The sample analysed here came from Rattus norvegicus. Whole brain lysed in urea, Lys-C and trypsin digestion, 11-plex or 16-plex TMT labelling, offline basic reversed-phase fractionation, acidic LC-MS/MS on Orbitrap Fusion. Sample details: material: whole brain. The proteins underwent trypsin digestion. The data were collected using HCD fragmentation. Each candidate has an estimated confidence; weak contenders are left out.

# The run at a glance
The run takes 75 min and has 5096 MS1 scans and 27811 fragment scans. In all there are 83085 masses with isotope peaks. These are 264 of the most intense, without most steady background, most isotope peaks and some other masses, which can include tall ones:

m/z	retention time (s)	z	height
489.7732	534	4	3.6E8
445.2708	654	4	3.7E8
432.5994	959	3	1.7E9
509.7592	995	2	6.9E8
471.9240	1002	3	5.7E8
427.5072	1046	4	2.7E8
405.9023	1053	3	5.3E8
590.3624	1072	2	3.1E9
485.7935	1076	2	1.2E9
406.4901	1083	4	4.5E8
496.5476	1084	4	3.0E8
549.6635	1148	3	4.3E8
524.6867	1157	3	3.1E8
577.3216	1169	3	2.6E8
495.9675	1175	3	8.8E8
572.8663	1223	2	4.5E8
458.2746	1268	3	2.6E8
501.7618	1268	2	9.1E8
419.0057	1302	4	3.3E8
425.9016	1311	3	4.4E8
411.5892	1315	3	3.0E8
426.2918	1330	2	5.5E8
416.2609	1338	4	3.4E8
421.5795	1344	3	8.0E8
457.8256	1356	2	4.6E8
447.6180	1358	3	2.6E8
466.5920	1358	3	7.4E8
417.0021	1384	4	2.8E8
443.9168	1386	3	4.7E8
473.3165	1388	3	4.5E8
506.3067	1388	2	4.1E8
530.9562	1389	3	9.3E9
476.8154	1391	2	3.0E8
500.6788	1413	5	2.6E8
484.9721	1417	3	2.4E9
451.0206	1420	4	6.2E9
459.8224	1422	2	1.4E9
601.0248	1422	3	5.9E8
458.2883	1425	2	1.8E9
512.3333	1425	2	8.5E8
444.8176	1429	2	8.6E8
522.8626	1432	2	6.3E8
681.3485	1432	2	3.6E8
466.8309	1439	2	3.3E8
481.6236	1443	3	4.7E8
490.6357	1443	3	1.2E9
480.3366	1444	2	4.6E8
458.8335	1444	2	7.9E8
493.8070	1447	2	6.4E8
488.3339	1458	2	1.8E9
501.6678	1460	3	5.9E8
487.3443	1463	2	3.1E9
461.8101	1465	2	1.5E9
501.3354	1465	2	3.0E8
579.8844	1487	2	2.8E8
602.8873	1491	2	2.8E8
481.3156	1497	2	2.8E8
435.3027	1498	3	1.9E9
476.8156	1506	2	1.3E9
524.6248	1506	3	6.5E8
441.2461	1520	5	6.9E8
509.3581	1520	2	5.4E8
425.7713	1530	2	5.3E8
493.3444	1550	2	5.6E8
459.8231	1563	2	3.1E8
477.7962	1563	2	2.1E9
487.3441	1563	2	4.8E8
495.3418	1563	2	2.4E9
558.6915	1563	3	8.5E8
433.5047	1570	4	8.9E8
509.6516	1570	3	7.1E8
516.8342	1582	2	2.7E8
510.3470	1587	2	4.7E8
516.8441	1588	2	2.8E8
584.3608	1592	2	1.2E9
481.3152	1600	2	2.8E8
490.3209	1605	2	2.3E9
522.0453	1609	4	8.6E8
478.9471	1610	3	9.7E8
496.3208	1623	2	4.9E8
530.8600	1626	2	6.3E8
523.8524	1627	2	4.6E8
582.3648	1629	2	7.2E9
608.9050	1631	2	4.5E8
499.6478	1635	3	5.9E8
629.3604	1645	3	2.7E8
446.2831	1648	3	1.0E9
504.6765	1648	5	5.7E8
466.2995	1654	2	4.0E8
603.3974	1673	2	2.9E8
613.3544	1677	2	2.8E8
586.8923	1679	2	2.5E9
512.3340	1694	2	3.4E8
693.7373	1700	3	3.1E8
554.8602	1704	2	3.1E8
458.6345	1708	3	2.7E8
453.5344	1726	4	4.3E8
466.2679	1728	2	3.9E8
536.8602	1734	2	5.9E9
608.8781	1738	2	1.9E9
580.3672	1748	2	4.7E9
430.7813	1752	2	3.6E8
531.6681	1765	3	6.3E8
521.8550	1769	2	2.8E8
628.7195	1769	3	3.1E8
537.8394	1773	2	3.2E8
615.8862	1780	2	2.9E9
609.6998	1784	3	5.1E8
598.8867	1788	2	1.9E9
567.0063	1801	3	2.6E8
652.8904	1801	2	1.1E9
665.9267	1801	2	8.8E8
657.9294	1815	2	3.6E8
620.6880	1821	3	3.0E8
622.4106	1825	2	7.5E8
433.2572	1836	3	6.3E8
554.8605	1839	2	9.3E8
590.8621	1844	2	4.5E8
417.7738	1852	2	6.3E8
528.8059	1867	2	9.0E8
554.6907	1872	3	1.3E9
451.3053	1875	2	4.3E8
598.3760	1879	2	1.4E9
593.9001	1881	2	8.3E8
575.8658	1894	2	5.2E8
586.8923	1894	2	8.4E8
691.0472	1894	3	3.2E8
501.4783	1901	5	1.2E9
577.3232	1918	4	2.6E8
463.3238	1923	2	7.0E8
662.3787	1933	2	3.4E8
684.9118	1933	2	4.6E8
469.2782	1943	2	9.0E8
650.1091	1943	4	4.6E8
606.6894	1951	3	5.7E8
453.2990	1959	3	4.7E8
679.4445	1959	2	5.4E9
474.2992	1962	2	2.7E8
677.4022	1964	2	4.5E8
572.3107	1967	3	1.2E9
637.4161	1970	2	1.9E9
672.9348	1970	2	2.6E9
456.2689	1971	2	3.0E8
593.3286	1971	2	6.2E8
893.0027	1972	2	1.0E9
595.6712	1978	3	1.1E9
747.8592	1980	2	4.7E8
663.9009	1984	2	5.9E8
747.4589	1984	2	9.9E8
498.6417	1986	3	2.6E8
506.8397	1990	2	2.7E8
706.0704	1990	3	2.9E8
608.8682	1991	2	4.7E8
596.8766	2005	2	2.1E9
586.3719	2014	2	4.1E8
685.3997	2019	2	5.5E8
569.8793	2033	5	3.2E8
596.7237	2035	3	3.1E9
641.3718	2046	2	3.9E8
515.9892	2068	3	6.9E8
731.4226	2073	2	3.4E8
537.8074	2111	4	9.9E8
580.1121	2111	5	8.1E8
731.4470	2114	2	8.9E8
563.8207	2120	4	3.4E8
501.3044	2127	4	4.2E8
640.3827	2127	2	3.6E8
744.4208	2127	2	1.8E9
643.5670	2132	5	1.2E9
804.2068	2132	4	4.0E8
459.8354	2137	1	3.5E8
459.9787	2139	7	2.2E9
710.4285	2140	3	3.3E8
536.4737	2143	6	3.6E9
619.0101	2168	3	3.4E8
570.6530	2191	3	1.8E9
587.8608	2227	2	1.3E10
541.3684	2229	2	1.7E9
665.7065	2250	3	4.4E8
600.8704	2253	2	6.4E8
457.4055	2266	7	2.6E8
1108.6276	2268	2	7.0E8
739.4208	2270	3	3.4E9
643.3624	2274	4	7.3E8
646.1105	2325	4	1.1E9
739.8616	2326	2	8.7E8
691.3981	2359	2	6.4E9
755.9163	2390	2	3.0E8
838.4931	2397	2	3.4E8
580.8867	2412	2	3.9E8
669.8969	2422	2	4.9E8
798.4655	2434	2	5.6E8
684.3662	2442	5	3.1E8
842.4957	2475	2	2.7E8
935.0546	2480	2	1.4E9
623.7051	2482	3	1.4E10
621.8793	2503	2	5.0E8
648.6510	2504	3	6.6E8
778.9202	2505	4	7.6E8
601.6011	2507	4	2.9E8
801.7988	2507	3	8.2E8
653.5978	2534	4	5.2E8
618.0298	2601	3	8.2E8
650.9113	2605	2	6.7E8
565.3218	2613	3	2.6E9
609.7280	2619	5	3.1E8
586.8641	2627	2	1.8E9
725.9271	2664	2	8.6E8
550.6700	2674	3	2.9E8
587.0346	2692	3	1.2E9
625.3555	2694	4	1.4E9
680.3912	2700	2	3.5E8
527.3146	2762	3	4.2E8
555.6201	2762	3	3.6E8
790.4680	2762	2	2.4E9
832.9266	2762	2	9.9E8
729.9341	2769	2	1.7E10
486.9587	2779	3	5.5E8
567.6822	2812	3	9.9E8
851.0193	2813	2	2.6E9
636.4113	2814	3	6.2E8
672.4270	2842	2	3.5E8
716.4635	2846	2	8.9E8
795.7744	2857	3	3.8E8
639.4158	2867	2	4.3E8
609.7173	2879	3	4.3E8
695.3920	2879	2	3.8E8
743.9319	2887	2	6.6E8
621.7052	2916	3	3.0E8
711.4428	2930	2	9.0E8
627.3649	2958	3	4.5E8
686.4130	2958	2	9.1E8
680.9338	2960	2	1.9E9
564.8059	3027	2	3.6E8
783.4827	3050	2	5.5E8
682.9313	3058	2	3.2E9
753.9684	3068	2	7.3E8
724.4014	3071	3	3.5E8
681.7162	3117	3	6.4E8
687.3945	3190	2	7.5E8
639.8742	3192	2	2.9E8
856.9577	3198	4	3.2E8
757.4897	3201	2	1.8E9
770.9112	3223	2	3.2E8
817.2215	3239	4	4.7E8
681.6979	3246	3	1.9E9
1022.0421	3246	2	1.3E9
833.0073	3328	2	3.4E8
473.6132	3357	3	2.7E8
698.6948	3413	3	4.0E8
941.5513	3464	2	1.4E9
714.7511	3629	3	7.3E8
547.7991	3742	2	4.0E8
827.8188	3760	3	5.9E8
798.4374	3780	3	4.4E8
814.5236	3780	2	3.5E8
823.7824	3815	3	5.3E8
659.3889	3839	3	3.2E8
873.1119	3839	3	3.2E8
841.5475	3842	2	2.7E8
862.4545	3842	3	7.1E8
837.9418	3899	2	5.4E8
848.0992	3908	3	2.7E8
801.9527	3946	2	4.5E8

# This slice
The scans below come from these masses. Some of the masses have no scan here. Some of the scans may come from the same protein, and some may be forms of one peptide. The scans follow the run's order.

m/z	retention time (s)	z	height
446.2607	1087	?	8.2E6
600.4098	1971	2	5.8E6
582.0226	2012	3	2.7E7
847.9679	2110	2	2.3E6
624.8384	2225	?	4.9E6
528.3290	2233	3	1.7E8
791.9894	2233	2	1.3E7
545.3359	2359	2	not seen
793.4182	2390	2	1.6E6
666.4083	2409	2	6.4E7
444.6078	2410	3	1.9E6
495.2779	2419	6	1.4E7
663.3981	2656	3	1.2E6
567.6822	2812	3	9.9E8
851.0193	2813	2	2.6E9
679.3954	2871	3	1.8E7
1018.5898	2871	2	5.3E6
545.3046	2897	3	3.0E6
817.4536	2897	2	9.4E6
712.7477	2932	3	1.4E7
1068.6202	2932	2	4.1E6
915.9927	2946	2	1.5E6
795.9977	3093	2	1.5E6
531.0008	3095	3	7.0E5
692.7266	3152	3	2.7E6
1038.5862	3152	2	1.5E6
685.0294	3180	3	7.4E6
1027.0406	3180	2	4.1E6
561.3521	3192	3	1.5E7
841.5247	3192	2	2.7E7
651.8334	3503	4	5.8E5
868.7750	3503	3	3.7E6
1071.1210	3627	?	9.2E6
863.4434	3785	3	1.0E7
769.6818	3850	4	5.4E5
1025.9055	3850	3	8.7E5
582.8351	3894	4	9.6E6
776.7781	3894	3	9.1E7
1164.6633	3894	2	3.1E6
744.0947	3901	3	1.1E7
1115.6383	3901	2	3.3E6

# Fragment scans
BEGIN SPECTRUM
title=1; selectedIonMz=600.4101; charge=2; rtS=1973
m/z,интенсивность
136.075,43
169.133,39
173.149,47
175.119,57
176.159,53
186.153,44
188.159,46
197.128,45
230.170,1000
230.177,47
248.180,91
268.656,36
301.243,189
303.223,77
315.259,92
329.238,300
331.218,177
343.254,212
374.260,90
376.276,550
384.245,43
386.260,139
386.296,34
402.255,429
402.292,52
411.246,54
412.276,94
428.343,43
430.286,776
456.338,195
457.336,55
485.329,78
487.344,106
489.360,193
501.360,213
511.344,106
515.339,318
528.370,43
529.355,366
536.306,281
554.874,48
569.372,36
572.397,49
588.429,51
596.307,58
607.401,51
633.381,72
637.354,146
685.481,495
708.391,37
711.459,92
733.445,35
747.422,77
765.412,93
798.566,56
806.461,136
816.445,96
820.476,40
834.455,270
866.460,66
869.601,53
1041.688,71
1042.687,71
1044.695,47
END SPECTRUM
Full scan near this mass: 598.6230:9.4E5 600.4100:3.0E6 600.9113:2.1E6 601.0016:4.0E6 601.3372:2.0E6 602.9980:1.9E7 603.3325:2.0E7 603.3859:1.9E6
Match: (tmt)-TALPVIK(tmt) - 0.99
Ions assigned:
230.17	whole tag
303.22	a1
331.22	b1
374.26	a2
376.28	y1
384.25	b2-H2O
402.26	b2
487.34	a3
489.36	y2
515.34	b3
588.43	y3
685.48	y4
711.46	b5
798.57	y5
869.60	y6

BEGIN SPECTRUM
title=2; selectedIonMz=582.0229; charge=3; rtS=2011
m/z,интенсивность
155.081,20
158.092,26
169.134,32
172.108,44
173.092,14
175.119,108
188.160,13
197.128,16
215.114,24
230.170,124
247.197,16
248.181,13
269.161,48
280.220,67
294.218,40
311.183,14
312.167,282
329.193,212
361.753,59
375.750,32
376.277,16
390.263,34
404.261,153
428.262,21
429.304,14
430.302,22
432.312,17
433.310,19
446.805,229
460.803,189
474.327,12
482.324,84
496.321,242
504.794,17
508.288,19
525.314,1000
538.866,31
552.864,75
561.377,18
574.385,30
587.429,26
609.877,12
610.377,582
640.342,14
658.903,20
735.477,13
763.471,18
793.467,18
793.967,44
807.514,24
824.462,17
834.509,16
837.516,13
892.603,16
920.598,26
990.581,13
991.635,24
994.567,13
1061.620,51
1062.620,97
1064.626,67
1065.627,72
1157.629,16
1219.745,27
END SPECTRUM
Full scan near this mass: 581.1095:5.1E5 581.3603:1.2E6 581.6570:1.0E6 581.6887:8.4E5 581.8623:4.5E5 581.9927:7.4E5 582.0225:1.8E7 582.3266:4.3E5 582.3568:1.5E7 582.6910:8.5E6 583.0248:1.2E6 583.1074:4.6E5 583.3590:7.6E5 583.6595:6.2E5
Match: (tmt)-K(tmt)YGLALDPVPGR - 0.99
Ions assigned:
155.08	internal PG
158.09	y1-NH3
169.13	internal PV-CO
175.12	y1
197.13	internal PV
215.11	y2-NH3
230.17	whole tag
294.22	b1(2+)
311.18	y3-H2O
312.17	y3-NH3
329.19	y3
375.75	b2(2+)
404.26	b3(2+)
428.26	y4
460.80	b4(2+)
496.32	b5(2+)
508.29	y5-NH3
525.31	y5
552.86	b6(2+)
587.43	b1
610.38	b7(2+)
640.34	y6
658.90	b8(2+)
807.51	b3
824.46	y8
892.60	a4
920.60	b4
991.64	b5
994.57	y10
1157.63	y11
1219.75	b7

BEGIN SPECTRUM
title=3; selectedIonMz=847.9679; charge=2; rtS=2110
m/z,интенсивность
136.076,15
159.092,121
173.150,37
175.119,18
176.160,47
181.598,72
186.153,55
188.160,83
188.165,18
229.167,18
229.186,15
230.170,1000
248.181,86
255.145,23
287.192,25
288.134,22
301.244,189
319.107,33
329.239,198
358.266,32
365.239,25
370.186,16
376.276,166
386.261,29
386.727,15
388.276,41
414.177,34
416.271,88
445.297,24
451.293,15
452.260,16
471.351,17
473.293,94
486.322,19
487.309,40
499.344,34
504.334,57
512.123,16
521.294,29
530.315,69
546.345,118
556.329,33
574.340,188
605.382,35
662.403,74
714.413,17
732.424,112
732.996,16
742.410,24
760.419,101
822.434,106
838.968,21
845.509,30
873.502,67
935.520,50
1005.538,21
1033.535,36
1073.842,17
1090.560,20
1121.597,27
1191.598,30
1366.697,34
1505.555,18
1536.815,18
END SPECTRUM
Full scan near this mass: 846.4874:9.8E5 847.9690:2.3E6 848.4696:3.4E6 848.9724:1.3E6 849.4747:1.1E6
Match: (tmt)-VSGTWLC(cam)GTQK(tmt) - 0.99
Ions assigned:
159.09	imm(W)
230.17	whole tag
288.13	internal TW
301.24	a1
319.11	internal C(cam)GT
329.24	b1
358.27	y1-H2O
376.28	y1
388.28	a2
416.27	b2
445.30	a3
473.29	b3
486.32	y2-H2O
487.31	y2-NH3
504.33	y2
546.35	a4
556.33	b4-H2O
574.34	b4
605.38	y3
662.40	y4
732.42	a5
742.41	b5-H2O
760.42	b5
822.43	y5
838.97	prec-H2O(2+)
845.51	a6
873.50	b6
935.52	y6
1005.54	a7
1033.54	b7
1090.56	b8
1121.60	y7
1191.60	b9
1366.70	y10

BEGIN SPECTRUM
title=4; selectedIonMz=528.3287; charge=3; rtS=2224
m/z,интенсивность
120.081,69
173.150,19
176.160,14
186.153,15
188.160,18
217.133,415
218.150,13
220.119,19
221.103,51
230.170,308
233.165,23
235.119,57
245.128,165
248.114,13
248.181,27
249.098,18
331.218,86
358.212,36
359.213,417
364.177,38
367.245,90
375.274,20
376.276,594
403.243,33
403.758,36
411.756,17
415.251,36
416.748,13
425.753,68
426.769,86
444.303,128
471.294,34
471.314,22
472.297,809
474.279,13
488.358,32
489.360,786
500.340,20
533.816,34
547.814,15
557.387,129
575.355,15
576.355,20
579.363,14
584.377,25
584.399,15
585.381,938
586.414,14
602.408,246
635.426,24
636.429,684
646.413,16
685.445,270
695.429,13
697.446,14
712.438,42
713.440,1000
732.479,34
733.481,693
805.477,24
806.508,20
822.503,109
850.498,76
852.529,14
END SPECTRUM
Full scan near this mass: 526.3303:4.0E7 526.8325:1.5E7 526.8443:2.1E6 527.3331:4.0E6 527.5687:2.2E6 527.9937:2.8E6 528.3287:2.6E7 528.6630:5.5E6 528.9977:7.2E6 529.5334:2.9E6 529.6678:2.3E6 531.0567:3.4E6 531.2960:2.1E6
Match: (tmt)-ELLQHPFLK(tmt) - 0.99
Ions assigned:
120.08	imm(F)
217.13	internal PF-CO
230.17	whole tag
235.12	internal HP
245.13	internal PF
331.22	a1
358.21	internal PFL
359.21	b1
367.25	y4(2+)
376.28	y1
416.75	b5-H2O(2+)
425.75	b5(2+)
444.30	a2
472.30	b2
474.28	b6(2+)
489.36	y2
547.81	b7(2+)
557.39	a3
585.38	b3
636.43	y3
685.45	a4
695.43	b4-H2O
713.44	b4
733.48	y4
822.50	a5
850.50	b5

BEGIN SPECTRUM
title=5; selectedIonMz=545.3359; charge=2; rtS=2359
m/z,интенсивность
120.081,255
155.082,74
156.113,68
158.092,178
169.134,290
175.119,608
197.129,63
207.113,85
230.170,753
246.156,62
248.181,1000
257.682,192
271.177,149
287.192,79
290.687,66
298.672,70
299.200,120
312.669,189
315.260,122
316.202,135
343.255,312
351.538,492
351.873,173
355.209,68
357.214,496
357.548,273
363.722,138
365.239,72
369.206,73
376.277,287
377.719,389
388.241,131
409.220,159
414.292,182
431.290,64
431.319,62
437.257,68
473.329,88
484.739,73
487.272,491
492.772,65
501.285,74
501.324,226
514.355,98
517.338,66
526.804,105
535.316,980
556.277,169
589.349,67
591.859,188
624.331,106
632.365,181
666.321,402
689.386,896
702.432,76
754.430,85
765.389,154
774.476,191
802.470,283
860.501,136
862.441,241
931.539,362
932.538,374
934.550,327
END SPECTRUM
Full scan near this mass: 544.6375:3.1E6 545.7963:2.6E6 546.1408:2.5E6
Match: (tmt)-GTIMGILR - 0.99
Ions assigned:
158.09	y1-NH3
175.12	y1
230.17	whole tag
271.18	y2-NH3
287.19	b1
388.24	b2
473.33	a3
501.32	b3
589.35	y5
632.37	b4
689.39	b5
702.43	y6
774.48	a6
802.47	b6

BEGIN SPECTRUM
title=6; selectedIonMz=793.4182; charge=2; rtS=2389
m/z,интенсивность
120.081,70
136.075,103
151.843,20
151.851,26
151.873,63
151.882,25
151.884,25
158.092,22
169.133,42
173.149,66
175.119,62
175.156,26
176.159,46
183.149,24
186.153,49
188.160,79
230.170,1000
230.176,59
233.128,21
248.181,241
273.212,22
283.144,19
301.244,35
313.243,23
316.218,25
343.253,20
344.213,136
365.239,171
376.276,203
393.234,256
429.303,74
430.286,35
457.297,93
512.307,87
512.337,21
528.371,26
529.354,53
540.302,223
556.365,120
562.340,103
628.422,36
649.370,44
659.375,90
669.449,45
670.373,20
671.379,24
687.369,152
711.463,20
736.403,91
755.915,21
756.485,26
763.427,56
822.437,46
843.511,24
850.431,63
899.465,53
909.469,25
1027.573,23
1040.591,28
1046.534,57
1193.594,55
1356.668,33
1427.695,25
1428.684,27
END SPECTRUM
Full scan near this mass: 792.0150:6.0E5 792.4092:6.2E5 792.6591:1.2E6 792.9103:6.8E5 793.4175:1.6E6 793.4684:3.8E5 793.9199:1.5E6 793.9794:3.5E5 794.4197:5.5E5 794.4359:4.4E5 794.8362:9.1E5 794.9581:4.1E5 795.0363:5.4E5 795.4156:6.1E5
Match: (tmt)-YFFYSSGEK(tmt) - 0.99
Ions assigned:
120.08	imm(F)
136.08	imm(Y)
230.17	whole tag
365.24	a1
376.28	y1
393.23	b1
512.31	a2
540.30	b2
562.34	y3
649.37	y4
659.38	a3
687.37	b3
736.40	y5
822.44	a4
850.43	b4
899.47	y6
1046.53	y7
1193.59	y8

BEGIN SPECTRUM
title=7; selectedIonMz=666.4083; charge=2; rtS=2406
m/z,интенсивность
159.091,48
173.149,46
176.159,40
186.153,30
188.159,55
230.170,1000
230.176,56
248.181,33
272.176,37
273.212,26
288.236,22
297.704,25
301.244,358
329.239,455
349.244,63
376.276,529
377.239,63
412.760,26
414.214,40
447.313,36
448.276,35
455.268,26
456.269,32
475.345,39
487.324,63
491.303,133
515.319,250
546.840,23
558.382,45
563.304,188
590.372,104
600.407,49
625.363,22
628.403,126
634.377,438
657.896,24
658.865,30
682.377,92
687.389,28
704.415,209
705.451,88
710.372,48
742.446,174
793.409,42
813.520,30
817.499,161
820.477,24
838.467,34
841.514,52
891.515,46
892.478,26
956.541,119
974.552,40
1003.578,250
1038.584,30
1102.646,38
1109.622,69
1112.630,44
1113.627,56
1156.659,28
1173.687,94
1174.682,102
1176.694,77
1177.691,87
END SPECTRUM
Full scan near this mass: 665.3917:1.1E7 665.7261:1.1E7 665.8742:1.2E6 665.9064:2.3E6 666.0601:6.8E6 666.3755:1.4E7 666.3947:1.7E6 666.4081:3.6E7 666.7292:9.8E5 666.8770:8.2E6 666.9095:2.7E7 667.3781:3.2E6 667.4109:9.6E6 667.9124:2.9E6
Match: (tmt)-VWLNVDK(tmt) - 0.99
Ions assigned:
159.09	imm(W)
230.17	whole tag
301.24	a1
329.24	b1
376.28	y1
414.21	internal WLN
487.32	a2
491.30	y2
515.32	b2
590.37	y3
600.41	a3
628.40	b3
657.90	prec-NH3(2+)
687.39	y4-NH3
704.42	y4
742.45	b4
813.52	a5
817.50	y5
841.51	b5
956.54	b6
1003.58	y6

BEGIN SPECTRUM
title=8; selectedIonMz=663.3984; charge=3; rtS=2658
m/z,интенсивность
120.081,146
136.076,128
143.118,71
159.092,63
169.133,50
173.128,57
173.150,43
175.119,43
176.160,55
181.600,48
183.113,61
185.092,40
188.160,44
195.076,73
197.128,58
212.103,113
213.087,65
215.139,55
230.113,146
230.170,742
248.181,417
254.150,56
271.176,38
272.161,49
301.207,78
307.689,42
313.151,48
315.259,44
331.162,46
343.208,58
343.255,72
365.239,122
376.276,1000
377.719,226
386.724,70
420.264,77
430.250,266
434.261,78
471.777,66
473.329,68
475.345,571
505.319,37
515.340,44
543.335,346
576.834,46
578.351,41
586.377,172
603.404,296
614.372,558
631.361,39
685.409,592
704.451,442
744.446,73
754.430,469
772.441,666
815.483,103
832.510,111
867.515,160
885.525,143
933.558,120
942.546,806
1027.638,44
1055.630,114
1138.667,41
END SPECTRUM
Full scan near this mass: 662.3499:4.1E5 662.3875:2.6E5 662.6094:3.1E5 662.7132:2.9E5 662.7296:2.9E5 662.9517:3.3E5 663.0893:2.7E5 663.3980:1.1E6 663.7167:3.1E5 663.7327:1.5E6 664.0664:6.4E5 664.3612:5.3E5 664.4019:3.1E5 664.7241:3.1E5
Match: (tmt)-AELAASLGLTQTQVK(tmt) - 0.99
Ions assigned:
197.13	internal LT-H2O
212.10	internal TQ-H2O
215.14	internal LT
230.11	internal TQ
230.17	whole tag
254.15	internal ASL-H2O
272.16	internal ASL
301.21	b1
313.15	internal TQT-H2O
331.16	internal TQT
376.28	y1
430.25	b2
475.35	y2
515.34	a3
543.34	b3
586.38	y3-NH3
603.40	y3
614.37	b4
685.41	b5
704.45	y4
744.45	a6
754.43	b6-H2O
772.44	b6
815.48	y5-NH3
832.51	y5
867.52	b7-H2O
885.53	b7
933.56	y6
942.55	b8
1027.64	a9
1055.63	b9
1138.67	b10-H2O

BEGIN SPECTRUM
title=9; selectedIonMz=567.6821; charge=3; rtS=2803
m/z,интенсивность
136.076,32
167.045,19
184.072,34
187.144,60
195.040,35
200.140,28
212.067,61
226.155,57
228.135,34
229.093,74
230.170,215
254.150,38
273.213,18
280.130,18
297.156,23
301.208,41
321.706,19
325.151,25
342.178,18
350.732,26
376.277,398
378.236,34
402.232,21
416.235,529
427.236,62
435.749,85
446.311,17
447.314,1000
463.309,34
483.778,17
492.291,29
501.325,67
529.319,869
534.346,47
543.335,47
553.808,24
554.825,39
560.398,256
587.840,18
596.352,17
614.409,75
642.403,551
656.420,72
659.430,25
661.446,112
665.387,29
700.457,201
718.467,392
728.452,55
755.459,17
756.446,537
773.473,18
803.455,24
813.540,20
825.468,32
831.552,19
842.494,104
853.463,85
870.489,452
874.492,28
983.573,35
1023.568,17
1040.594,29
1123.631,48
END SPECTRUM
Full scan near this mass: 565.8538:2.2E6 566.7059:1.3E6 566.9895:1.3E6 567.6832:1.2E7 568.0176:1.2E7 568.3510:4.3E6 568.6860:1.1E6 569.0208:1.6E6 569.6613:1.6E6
Match: (tmt)-ADLINNLGTIAK(tmt) - 0.99
Ions assigned:
200.14	internal IN-CO
228.14	internal IN
229.09	internal NN
230.17	whole tag
273.21	a1
301.21	b1
342.18	internal INN
350.73	y5-H2O(2+)
376.28	y1
416.24	b2
447.31	y2
501.33	a3
529.32	b3
560.40	y3
614.41	a4
642.40	b4
661.45	y4
700.46	y5-H2O
718.47	y5
728.45	a5
756.45	b5
813.54	y6-H2O
831.55	y6
842.49	a6
853.46	b6-NH3
870.49	b6
983.57	b7
1023.57	b8-NH3
1040.59	b8
1123.63	b9-H2O

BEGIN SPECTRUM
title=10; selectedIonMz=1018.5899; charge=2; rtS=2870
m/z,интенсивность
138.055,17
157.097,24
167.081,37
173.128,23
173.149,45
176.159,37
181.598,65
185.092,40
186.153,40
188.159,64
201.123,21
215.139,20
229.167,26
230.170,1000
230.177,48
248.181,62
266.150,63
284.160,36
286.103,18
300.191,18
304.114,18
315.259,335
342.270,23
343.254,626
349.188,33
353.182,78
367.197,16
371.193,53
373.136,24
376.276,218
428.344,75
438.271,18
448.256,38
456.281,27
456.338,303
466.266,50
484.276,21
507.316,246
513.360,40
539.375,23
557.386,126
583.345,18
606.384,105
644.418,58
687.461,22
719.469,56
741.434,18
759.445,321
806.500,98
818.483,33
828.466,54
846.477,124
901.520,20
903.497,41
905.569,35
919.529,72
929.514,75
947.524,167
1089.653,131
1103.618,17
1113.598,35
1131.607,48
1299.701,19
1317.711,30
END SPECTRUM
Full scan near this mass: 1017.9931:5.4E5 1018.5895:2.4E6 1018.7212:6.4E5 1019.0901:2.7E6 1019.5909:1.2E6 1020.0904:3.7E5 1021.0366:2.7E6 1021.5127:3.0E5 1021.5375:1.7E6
Match: (tmt)-LITSDSTPSVSLVMK(tmt) - 0.99
Ions assigned:
157.10	internal PS-CO
167.08	internal PS-H2O
173.13	internal SL-CO
185.09	internal PS
201.12	internal SL
215.14	internal IT
230.17	whole tag
266.15	internal PSV-H2O
284.16	internal PSV
286.10	internal TSD-H2O
300.19	internal VSL
304.11	internal TSD
315.26	a1
343.25	b1
371.19	internal PSVS
376.28	y1
428.34	a2
456.34	b2
484.28	internal PSVSL
507.32	y2
539.38	b3-H2O
557.39	b3
583.35	internal PSVSLV
606.38	y3
644.42	b4
719.47	y4
741.43	b5-H2O
759.45	b5
806.50	y5
818.48	a6
828.47	b6-H2O
846.48	b6
905.57	y6
919.53	a7
929.51	b7-H2O
947.52	b7
1089.65	y8
1103.62	a9
1113.60	b9-H2O
1131.61	b9
1299.70	b11-H2O
1317.71	b11

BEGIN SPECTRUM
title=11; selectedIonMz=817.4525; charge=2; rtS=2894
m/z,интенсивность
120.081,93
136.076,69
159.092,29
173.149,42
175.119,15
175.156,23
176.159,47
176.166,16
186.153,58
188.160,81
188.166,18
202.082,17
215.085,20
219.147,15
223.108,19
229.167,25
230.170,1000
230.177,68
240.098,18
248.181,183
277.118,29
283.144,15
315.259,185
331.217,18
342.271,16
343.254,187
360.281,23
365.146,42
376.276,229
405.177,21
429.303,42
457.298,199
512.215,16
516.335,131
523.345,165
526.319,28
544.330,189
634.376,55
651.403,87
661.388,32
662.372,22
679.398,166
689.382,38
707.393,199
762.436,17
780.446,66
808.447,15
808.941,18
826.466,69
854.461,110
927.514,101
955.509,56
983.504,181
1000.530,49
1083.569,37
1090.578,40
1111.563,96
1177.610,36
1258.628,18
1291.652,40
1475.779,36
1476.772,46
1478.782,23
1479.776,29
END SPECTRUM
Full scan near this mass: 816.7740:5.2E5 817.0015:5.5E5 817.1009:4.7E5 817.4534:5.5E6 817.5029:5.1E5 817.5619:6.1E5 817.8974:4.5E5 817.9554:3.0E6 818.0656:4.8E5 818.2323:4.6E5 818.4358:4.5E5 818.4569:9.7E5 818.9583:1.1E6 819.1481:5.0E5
Match: (tmt)-LNSYFEQFK(tmt) - 0.99
Ions assigned:
120.08	imm(F)
136.08	imm(Y)
202.08	internal NS
230.17	whole tag
277.12	internal FE
315.26	a1
343.25	b1
365.15	internal NSY
376.28	y1
405.18	internal FEQ
429.30	a2
457.30	b2
512.22	internal NSYF
516.34	a3
523.35	y2
526.32	b3-H2O
544.33	b3
634.38	y3-NH3
651.40	y3
679.40	a4
689.38	b4-H2O
707.39	b4
762.44	y4-H2O
780.45	y4
808.45	prec-H2O(2+)
808.94	prec-NH3(2+)
826.47	a5
854.46	b5
927.51	y5
955.51	a6
983.50	b6
1083.57	a7
1090.58	y6
1111.56	b7
1177.61	y7
1258.63	b8
1291.65	y8

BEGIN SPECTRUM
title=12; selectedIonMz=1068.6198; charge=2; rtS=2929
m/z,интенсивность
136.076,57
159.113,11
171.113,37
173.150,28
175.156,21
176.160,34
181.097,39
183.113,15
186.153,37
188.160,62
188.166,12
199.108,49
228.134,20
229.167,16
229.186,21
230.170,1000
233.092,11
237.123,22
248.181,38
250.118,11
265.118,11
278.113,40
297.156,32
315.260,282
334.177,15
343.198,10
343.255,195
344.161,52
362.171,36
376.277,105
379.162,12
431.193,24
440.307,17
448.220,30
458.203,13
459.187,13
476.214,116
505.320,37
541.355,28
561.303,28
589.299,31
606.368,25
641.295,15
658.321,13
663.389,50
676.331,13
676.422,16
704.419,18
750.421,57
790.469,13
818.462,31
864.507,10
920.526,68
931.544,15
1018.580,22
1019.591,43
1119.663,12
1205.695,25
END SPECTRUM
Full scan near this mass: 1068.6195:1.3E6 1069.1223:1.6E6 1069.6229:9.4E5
Match: (tmt)-IPTYNISVVGLSGTEK(tmt) - 0.99
Ions assigned:
136.08	imm(Y)
230.17	whole tag
315.26	a1
343.20	internal SVVG
343.26	b1
344.16	internal PTY-H2O
362.17	internal PTY
376.28	y1
379.16	internal TYN
440.31	b2
476.21	internal PTYN
505.32	y2
541.36	b3
589.30	internal PTYNI
606.37	y3
663.39	y4
676.33	internal PTYNIS
676.42	a4
704.42	b4
750.42	y5
790.47	a5
818.46	b5
920.53	y7
931.54	b6
1018.58	b7
1019.59	y8
1205.70	y10

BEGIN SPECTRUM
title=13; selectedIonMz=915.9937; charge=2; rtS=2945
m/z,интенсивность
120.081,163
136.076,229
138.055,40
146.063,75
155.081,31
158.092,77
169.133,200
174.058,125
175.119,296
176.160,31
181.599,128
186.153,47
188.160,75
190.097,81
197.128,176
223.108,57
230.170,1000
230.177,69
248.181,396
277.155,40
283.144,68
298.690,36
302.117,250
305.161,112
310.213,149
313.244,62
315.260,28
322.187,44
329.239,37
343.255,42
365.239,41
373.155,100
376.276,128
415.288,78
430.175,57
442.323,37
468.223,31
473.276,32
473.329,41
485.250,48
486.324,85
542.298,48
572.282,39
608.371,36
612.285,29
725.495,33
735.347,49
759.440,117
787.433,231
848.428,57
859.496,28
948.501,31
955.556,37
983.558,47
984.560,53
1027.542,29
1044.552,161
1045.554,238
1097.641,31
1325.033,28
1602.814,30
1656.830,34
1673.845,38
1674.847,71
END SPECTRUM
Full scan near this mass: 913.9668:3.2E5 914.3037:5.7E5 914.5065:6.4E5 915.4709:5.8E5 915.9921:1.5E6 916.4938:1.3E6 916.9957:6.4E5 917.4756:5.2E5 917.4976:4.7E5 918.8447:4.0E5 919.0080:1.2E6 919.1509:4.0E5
Match: (ac)-MQAGK(tmt)PVLYSYFR - 0.99
Ions assigned:
120.08	imm(F)
136.08	imm(Y)
146.06	a1
158.09	y1-NH3
174.06	b1
175.12	y1
230.17	whole tag
302.12	b2
305.16	y2-NH3
310.21	internal PVL
322.19	y2
373.16	b3
430.18	b4
468.22	y3-NH3
473.28	internal PVLY
485.25	y3
486.32	internal AGK(tmt)
572.28	y4
735.35	y5
759.44	a5
787.43	b5
848.43	y6
955.56	a7
983.56	b7
984.56	b7 13C
1044.55	y8

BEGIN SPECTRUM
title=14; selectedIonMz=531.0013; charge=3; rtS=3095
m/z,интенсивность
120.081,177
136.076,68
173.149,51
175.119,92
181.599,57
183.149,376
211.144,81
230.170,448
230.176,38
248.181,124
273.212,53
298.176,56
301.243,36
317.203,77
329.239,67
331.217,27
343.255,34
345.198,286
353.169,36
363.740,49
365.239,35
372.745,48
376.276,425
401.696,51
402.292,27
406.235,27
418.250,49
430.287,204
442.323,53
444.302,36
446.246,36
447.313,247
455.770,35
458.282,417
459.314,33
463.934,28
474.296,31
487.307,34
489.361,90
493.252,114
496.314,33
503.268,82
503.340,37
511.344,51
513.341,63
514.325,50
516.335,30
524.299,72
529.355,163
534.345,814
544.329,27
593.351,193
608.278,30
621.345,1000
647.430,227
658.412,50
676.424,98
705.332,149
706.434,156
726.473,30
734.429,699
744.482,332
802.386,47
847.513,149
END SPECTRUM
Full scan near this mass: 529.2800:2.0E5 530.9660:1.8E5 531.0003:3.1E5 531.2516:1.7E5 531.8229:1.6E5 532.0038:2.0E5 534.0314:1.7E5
Match: (tmt)-DLYLIPLSAK(tmt) - 0.99
Ions assigned:
136.08	imm(Y)
183.15	internal IP-CO
211.14	internal IP
230.17	whole tag
298.18	internal PLS
317.20	a1
345.20	b1
363.74	y5-H2O(2+)
372.75	y5(2+)
376.28	y1
430.29	a2
447.31	y2
458.28	b2
516.34	y3-H2O
534.35	y3
593.35	a3
621.35	b3
647.43	y4
706.43	a4
726.47	y5-H2O
734.43	b4
744.48	y5
847.51	b5

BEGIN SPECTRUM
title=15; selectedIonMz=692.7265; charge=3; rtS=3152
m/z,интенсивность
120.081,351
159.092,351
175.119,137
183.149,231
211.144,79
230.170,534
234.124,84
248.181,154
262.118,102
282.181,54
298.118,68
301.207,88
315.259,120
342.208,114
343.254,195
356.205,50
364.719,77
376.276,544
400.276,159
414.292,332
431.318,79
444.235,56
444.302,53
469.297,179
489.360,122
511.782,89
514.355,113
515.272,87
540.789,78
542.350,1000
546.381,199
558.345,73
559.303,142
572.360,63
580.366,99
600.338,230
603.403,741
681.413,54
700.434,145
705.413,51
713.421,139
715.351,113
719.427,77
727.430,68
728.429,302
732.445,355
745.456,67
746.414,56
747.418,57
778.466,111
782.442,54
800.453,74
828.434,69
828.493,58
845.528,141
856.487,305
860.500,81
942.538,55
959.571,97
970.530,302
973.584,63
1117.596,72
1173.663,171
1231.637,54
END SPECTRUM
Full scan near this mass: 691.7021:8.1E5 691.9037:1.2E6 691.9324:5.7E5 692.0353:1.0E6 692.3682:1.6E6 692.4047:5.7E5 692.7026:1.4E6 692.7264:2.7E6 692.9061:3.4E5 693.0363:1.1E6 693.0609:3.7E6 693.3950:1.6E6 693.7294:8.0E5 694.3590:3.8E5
Match: (tmt)-IAQWQNFNLEGGLK(tmt) - 0.99
Ions assigned:
120.08	imm(F)
159.09	imm(W)
230.17	whole tag
234.12	internal NF-CO
262.12	internal NF
315.26	a1
343.25	b1
376.28	y1
414.29	b2
489.36	y2
514.36	a3
542.35	b3
546.38	y3
603.40	y4
700.43	a4
728.43	b4
732.45	y5
828.49	a5
845.53	y6
856.49	b5
942.54	y7-NH3
959.57	y7
970.53	b6
1117.60	b7
1231.64	b8

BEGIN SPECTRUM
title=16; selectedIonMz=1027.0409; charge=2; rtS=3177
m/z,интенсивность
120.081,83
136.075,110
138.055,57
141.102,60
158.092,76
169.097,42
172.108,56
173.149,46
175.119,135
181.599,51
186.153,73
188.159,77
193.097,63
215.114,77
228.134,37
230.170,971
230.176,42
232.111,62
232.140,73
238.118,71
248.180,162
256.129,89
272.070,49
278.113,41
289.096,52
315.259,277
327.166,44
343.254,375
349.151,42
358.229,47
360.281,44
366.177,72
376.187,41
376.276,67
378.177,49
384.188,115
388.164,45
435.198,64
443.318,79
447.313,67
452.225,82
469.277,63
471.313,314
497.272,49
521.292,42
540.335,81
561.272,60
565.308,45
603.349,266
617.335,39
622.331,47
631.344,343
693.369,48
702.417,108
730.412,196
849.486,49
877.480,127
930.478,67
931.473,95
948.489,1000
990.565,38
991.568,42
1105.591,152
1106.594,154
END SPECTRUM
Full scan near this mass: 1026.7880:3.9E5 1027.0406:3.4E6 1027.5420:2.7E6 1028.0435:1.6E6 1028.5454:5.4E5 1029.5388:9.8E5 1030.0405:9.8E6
Match: (tmt)-LQC(cam)VFLDPASAGIGYGR - 0.99
Ions assigned:
120.08	imm(F)
136.08	imm(Y)
141.10	internal PA-CO
158.09	y1-NH3
169.10	internal PA
175.12	y1
215.11	y2-NH3
228.13	internal GIG
230.17	whole tag
232.14	y2
238.12	internal PAS-H2O
256.13	internal PAS
278.11	internal GYG
289.10	internal QC(cam)
315.26	a1
327.17	internal PASA
343.25	b1
376.19	internal FLD
378.18	y3-NH3
384.19	internal PASAG
388.16	internal QC(cam)V
435.20	y4-NH3
443.32	a2
452.23	y4
471.31	b2
497.27	internal PASAGI
565.31	y5
603.35	a3
622.33	y6
631.34	b3
693.37	y7
702.42	a4
730.41	b4
849.49	a5
877.48	b5
930.48	y10-H2O
948.49	y10
990.57	b6
991.57	b6 13C
1105.59	b7
1106.59	b7 13C

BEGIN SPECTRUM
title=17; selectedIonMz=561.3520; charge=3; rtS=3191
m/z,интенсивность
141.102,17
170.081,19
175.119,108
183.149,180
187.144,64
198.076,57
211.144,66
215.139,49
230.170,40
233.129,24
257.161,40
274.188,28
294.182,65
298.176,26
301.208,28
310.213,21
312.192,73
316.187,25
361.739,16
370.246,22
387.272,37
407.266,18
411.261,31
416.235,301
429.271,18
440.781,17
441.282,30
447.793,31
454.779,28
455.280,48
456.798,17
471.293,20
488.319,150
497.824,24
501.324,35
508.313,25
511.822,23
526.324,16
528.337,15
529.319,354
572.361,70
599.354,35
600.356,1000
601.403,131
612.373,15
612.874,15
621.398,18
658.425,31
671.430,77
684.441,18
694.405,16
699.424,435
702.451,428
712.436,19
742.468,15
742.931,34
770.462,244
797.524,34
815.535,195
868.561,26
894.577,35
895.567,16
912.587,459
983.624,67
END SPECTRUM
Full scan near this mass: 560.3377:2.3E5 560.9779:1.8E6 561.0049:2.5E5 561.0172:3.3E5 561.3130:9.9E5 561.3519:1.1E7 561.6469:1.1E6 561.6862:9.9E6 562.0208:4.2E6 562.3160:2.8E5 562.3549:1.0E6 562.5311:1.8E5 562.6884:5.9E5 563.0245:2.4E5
Match: (tmt)-ADIAVAPLTITLVR - 0.99
Ions assigned:
175.12	y1
183.15	internal PL-CO
187.14	internal LT-CO
211.14	internal PL
215.14	internal LT
230.17	whole tag
257.16	y2-NH3
274.19	y2
294.18	internal PLT-H2O
298.18	internal TIT-H2O
301.21	b1
312.19	internal PLT
316.19	internal TIT
370.25	y3-NH3
387.27	y3
416.24	b2
429.27	internal LTIT
447.79	y8-H2O(2+)
456.80	y8(2+)
471.29	y4-NH3
488.32	y4
501.32	a3
526.32	internal PLTIT
529.32	b3
572.36	a4
600.36	b4
601.40	y5
671.43	a5
684.44	y6-H2O
699.42	b5
702.45	y6
742.47	a6
770.46	b6
797.52	y7-H2O
815.54	y7
894.58	y8-H2O
895.57	y8-NH3
912.59	y8
983.62	y9

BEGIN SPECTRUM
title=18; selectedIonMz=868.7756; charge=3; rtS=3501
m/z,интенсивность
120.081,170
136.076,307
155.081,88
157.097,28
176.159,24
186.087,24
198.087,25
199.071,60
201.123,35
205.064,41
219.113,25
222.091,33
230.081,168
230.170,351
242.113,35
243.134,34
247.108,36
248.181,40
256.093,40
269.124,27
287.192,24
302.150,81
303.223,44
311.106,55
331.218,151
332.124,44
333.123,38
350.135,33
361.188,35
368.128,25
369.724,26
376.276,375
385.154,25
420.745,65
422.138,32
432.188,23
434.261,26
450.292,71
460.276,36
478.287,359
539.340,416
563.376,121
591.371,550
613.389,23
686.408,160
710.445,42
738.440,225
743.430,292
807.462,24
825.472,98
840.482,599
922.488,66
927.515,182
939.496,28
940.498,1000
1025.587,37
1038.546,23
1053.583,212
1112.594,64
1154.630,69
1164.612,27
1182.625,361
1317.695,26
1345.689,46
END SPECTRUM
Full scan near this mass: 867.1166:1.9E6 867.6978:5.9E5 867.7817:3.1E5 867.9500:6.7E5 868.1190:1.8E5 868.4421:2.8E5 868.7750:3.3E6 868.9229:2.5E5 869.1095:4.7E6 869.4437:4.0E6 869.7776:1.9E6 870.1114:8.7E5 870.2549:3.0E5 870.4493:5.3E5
Match: (tmt)-TFIFSDLEYM(ox)GQSPGFYK(tmt) - 0.99
Ions assigned:
120.08	imm(F)
136.08	imm(Y)
155.08	internal PG
186.09	internal GQ
205.06	internal M(ox)G
230.17	whole tag
242.11	internal SPG
243.13	internal LE
302.15	internal PGF
303.22	a1
311.11	internal YM(ox)
331.22	b1
332.12	internal FSD-H2O
333.12	internal M(ox)GQ
350.14	internal FSD
368.13	internal YM(ox)G
376.28	y1
420.75	y5(2+)
450.29	a2
460.28	b2-H2O
478.29	b2
539.34	y2
563.38	a3
591.37	b3
686.41	y3
710.45	a4
738.44	b4
743.43	y4
807.46	b5-H2O
825.47	b5
840.48	y5
922.49	b6-H2O
927.52	y6
940.50	b6
1025.59	a7
1038.55	y7-NH3
1053.58	b7
1112.59	y8
1154.63	a8
1164.61	b8-H2O
1182.63	b8
1317.70	a9
1345.69	b9

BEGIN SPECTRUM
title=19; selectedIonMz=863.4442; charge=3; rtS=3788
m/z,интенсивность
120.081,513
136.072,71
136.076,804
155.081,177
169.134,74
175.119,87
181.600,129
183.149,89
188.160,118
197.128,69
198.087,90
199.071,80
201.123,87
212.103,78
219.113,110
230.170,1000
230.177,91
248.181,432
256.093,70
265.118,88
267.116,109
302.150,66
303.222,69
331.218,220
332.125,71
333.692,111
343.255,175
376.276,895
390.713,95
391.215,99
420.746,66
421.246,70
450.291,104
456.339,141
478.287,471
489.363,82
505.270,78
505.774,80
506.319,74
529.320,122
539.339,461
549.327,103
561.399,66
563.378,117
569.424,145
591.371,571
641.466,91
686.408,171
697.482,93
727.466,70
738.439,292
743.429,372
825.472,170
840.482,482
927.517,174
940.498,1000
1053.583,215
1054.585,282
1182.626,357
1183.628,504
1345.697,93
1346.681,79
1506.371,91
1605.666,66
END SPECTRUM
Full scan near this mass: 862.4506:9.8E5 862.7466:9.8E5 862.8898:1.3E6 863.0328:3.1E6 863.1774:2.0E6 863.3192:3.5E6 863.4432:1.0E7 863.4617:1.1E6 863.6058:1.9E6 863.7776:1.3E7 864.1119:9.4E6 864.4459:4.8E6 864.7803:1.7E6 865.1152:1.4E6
Against scan 18, the neutral mass is about 15.99 Da lighter. The peaks in common include that scan's b9, y1, y2, y3, y4, y5, y5(2+) and y6.
Match: (tmt)-TFIFSDLEYMGQSPGFYK(tmt) - 0.99
Ions assigned:
120.08	imm(F)
136.08	imm(Y)
155.08	internal PG
230.17	whole tag
302.15	internal PGF
303.22	a1
331.22	b1
376.28	y1
420.75	y5(2+)
421.25	y5(2+) 13C
450.29	a2
478.29	b2
539.34	y2
563.38	a3
591.37	b3
686.41	y3
738.44	b4
743.43	y4
825.47	b5
840.48	y5
927.52	y6
940.50	b6
1053.58	b7
1054.59	b7 13C
1182.63	b8
1183.63	b8 13C
1345.70	b9

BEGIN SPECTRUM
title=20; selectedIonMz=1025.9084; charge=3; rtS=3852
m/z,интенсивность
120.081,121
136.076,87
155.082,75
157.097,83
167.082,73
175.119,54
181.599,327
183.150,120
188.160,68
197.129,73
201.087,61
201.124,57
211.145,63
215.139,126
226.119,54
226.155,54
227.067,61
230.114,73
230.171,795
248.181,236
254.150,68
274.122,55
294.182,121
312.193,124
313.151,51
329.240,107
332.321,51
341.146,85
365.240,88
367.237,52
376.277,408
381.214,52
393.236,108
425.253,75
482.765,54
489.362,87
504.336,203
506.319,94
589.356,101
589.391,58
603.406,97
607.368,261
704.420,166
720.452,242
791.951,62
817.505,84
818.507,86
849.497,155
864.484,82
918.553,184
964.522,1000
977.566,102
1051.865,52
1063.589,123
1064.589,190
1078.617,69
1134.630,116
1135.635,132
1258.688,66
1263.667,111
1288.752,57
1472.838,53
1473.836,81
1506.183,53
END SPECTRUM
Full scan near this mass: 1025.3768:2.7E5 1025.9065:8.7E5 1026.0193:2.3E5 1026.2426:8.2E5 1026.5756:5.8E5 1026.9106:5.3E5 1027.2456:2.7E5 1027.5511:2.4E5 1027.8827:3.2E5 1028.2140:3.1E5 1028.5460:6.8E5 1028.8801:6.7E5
Match: (tmt)-YLTLEDVAELVQPSPLTLC(cam)TVQK(tmt) - 0.99
Ions assigned:
136.08	imm(Y)
183.15	internal PL-CO
197.13	internal LT-H2O
201.09	internal AE
201.12	internal TV
211.15	internal PL
215.14	internal LT
226.12	internal QP
230.17	whole tag
274.12	internal LC(cam)
294.18	internal PLT-H2O
312.19	internal PLT
313.15	internal QPS
365.24	a1
376.28	y1
393.24	b1
504.34	y2
506.32	b2
589.36	b3-H2O
603.41	y3
607.37	b3
720.45	b4
791.95	y12-H2O(2+)
849.50	b5
864.48	y5
964.52	b6
977.57	y6
1063.59	b7
1078.62	y7
1134.63	b8
1135.64	b8 13C
1263.67	b9
1288.75	y9
1472.84	y11
1473.84	y11 13C

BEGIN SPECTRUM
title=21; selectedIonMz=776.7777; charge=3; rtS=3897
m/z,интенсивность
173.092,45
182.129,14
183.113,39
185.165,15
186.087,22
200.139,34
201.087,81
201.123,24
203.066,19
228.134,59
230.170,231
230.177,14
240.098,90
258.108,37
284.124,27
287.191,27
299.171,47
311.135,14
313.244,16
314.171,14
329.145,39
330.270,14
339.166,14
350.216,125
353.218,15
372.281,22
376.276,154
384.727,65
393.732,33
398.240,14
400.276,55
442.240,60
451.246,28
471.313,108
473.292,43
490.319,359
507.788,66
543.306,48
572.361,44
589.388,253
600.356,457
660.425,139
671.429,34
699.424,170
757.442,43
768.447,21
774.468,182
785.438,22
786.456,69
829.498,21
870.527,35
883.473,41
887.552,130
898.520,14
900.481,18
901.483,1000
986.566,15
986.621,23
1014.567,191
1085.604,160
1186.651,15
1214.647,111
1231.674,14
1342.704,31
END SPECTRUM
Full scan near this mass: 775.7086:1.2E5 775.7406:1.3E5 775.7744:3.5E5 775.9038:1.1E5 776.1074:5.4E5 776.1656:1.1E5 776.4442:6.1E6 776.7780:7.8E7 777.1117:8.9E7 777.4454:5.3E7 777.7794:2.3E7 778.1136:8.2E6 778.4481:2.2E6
Match: (tmt)-GLAEVSDIAEQVLNAVNK(tmt) - 0.99
Ions assigned:
173.09	internal AE-CO
186.09	internal NA
200.14	internal QV-CO
201.09	internal AE
203.07	internal SD
228.13	internal QV
230.17	whole tag
240.10	internal EQ-H2O
258.11	internal EQ
287.19	b1
299.17	internal LNA
311.14	internal AEQ-H2O
314.17	internal LAE
329.15	internal AEQ
372.28	a2
376.28	y1
398.24	internal VLNA
400.28	b2
471.31	b3
473.29	y2-NH3
490.32	y2
572.36	y3-NH3
589.39	y3
600.36	b4
660.43	y4
671.43	a5
699.42	b5
757.44	y5-NH3
768.45	b6-H2O
774.47	y5
786.46	b6
870.53	y6-NH3
883.47	b7-H2O
887.55	y6
901.48	b7
986.62	y7
1014.57	b8
1085.60	b9
1186.65	a10
1214.65	b10
1342.70	b11

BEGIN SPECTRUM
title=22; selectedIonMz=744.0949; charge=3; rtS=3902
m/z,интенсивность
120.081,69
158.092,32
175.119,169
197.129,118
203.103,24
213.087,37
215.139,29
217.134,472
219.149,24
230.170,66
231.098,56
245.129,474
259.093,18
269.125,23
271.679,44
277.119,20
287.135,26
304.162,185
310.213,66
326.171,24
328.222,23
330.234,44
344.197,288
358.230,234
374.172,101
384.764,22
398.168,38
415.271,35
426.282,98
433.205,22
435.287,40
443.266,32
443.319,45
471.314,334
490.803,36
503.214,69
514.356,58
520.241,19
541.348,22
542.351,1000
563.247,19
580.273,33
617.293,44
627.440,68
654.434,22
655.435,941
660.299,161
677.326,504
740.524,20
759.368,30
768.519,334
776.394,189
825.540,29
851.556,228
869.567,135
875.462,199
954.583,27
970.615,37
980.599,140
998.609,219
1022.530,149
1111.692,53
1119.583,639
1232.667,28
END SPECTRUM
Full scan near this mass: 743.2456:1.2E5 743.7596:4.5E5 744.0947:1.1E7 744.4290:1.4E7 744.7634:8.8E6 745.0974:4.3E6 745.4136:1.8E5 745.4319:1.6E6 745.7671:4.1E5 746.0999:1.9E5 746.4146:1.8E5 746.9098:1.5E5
Match: (tmt)-QLAILTELPFVVPFEER - 0.99
Ions assigned:
120.08	imm(F)
158.09	y1-NH3
175.12	y1
197.13	internal VP
203.10	internal TE-CO
213.09	internal TE-H2O
215.14	internal LT
217.13	internal PF-CO
230.17	whole tag
231.10	internal TE
245.13	internal PF
259.09	internal EE
277.12	internal FE
287.14	y2-NH3
304.16	y2
310.21	internal ILT-H2O
328.22	internal ILT
330.23	a1
344.20	internal PFV
358.23	b1
374.17	internal PFE
433.21	y3
443.27	internal PFVV
443.32	a2
471.31	b2
503.21	internal PFEE
514.36	a3
542.35	b3
563.25	y4-NH3
580.27	y4
627.44	a4
655.44	b4
660.30	y5-NH3
677.33	y5
740.52	a5
759.37	y6-NH3
768.52	b5
776.39	y6
851.56	b6-H2O
869.57	b6
875.46	y7
970.62	a7
980.60	b7-H2O
998.61	b7
1022.53	y8
1111.69	b8
1119.58	y9
1232.67	y10

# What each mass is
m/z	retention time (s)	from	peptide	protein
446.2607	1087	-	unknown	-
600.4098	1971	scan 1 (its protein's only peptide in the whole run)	(tmt)-TALPVIK(tmt)	Cachd1 (rests on one peptide)
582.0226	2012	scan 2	(tmt)-K(tmt)YGLALDPVPGR	Bsn
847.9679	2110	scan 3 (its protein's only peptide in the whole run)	(tmt)-VSGTWLC(cam)GTQK(tmt)	Ctc1 (rests on one peptide)
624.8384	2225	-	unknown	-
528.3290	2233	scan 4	(tmt)-ELLQHPFLK(tmt)	Pak2 (or a close relative)
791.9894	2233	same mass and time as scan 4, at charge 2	(tmt)-ELLQHPFLK(tmt)	Pak2 (or a close relative)
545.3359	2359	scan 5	(tmt)-GTIMGILR	Mfsd10
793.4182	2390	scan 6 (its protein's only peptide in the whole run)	(tmt)-YFFYSSGEK(tmt)	Gsk3b (or a close relative) (rests on one peptide)
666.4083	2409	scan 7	(tmt)-VWLNVDK(tmt)	Inpp4a
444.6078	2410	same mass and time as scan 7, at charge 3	(tmt)-VWLNVDK(tmt)	Inpp4a
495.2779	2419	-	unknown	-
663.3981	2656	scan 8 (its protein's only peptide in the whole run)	(tmt)-AELAASLGLTQTQVK(tmt)	Dlx5 (rests on one peptide)
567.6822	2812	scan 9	(tmt)-ADLINNLGTIAK(tmt)	Hsp90aa1 (or a close relative)
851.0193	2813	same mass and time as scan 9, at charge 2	(tmt)-ADLINNLGTIAK(tmt)	Hsp90aa1 (or a close relative)
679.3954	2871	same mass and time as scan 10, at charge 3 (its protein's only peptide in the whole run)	(tmt)-LITSDSTPSVSLVMK(tmt)	Plcl1 (rests on one peptide)
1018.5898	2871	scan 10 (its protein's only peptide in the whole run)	(tmt)-LITSDSTPSVSLVMK(tmt)	Plcl1 (rests on one peptide)
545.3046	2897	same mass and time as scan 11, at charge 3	(tmt)-LNSYFEQFK(tmt)	Inpp4a
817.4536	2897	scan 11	(tmt)-LNSYFEQFK(tmt)	Inpp4a
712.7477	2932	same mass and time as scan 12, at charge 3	(tmt)-IPTYNISVVGLSGTEK(tmt)	Arhgap35
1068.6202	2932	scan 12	(tmt)-IPTYNISVVGLSGTEK(tmt)	Arhgap35
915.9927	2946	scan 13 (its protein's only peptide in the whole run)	(ac)-MQAGK(tmt)PVLYSYFR	Gstz1 (rests on one peptide)
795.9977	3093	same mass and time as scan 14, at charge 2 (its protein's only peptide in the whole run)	(tmt)-DLYLIPLSAK(tmt)	Dido1 (rests on one peptide)
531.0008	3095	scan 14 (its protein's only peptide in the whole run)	(tmt)-DLYLIPLSAK(tmt)	Dido1 (rests on one peptide)
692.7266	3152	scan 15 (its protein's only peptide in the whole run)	(tmt)-IAQWQNFNLEGGLK(tmt)	A2m (rests on one peptide)
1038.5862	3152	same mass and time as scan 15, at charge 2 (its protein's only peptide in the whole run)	(tmt)-IAQWQNFNLEGGLK(tmt)	A2m (rests on one peptide)
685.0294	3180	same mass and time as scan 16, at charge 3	(tmt)-LQC(cam)VFLDPASAGIGYGR	Arhgap35
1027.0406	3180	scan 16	(tmt)-LQC(cam)VFLDPASAGIGYGR	Arhgap35
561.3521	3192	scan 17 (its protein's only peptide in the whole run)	(tmt)-ADIAVAPLTITLVR	Gria3 (rests on one peptide)
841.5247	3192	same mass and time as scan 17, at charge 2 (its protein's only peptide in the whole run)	(tmt)-ADIAVAPLTITLVR	Gria3 (rests on one peptide)
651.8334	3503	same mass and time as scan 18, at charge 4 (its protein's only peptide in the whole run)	(tmt)-TFIFSDLEYM(ox)GQSPGFYK(tmt)	Wars1 (rests on one peptide)
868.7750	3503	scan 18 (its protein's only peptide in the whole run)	(tmt)-TFIFSDLEYM(ox)GQSPGFYK(tmt)	Wars1 (rests on one peptide)
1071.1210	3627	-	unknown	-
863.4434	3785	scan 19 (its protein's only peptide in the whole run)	(tmt)-TFIFSDLEYMGQSPGFYK(tmt)	Wars1 (rests on one peptide)
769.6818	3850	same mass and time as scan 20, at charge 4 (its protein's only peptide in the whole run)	(tmt)-YLTLEDVAELVQPSPLTLC(cam)TVQK(tmt)	Tpp1 (rests on one peptide)
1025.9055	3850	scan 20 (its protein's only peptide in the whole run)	(tmt)-YLTLEDVAELVQPSPLTLC(cam)TVQK(tmt)	Tpp1 (rests on one peptide)
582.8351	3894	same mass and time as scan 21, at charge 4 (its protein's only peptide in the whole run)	(tmt)-GLAEVSDIAEQVLNAVNK(tmt)	Scpep1 (rests on one peptide)
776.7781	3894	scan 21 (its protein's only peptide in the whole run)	(tmt)-GLAEVSDIAEQVLNAVNK(tmt)	Scpep1 (rests on one peptide)
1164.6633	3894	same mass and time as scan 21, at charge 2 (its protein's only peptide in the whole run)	(tmt)-GLAEVSDIAEQVLNAVNK(tmt)	Scpep1 (rests on one peptide)
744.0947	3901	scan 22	(tmt)-QLAILTELPFVVPFEER	Ube3c
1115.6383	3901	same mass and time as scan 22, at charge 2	(tmt)-QLAILTELPFVVPFEER	Ube3c

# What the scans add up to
- Scans 7 and 11: 2 peptides of Inositol polyphosphate-4-phosphatase type I A (Inpp4a, Q62784). These scans cover residues 531-537 and 792-800 of its 939 residues.
- Scans 12 and 16: 2 peptides of Rho GTPase-activating protein 35 (Arhgap35, P81128). These scans cover residues 11-26 and 728-744 of its 1499 residues.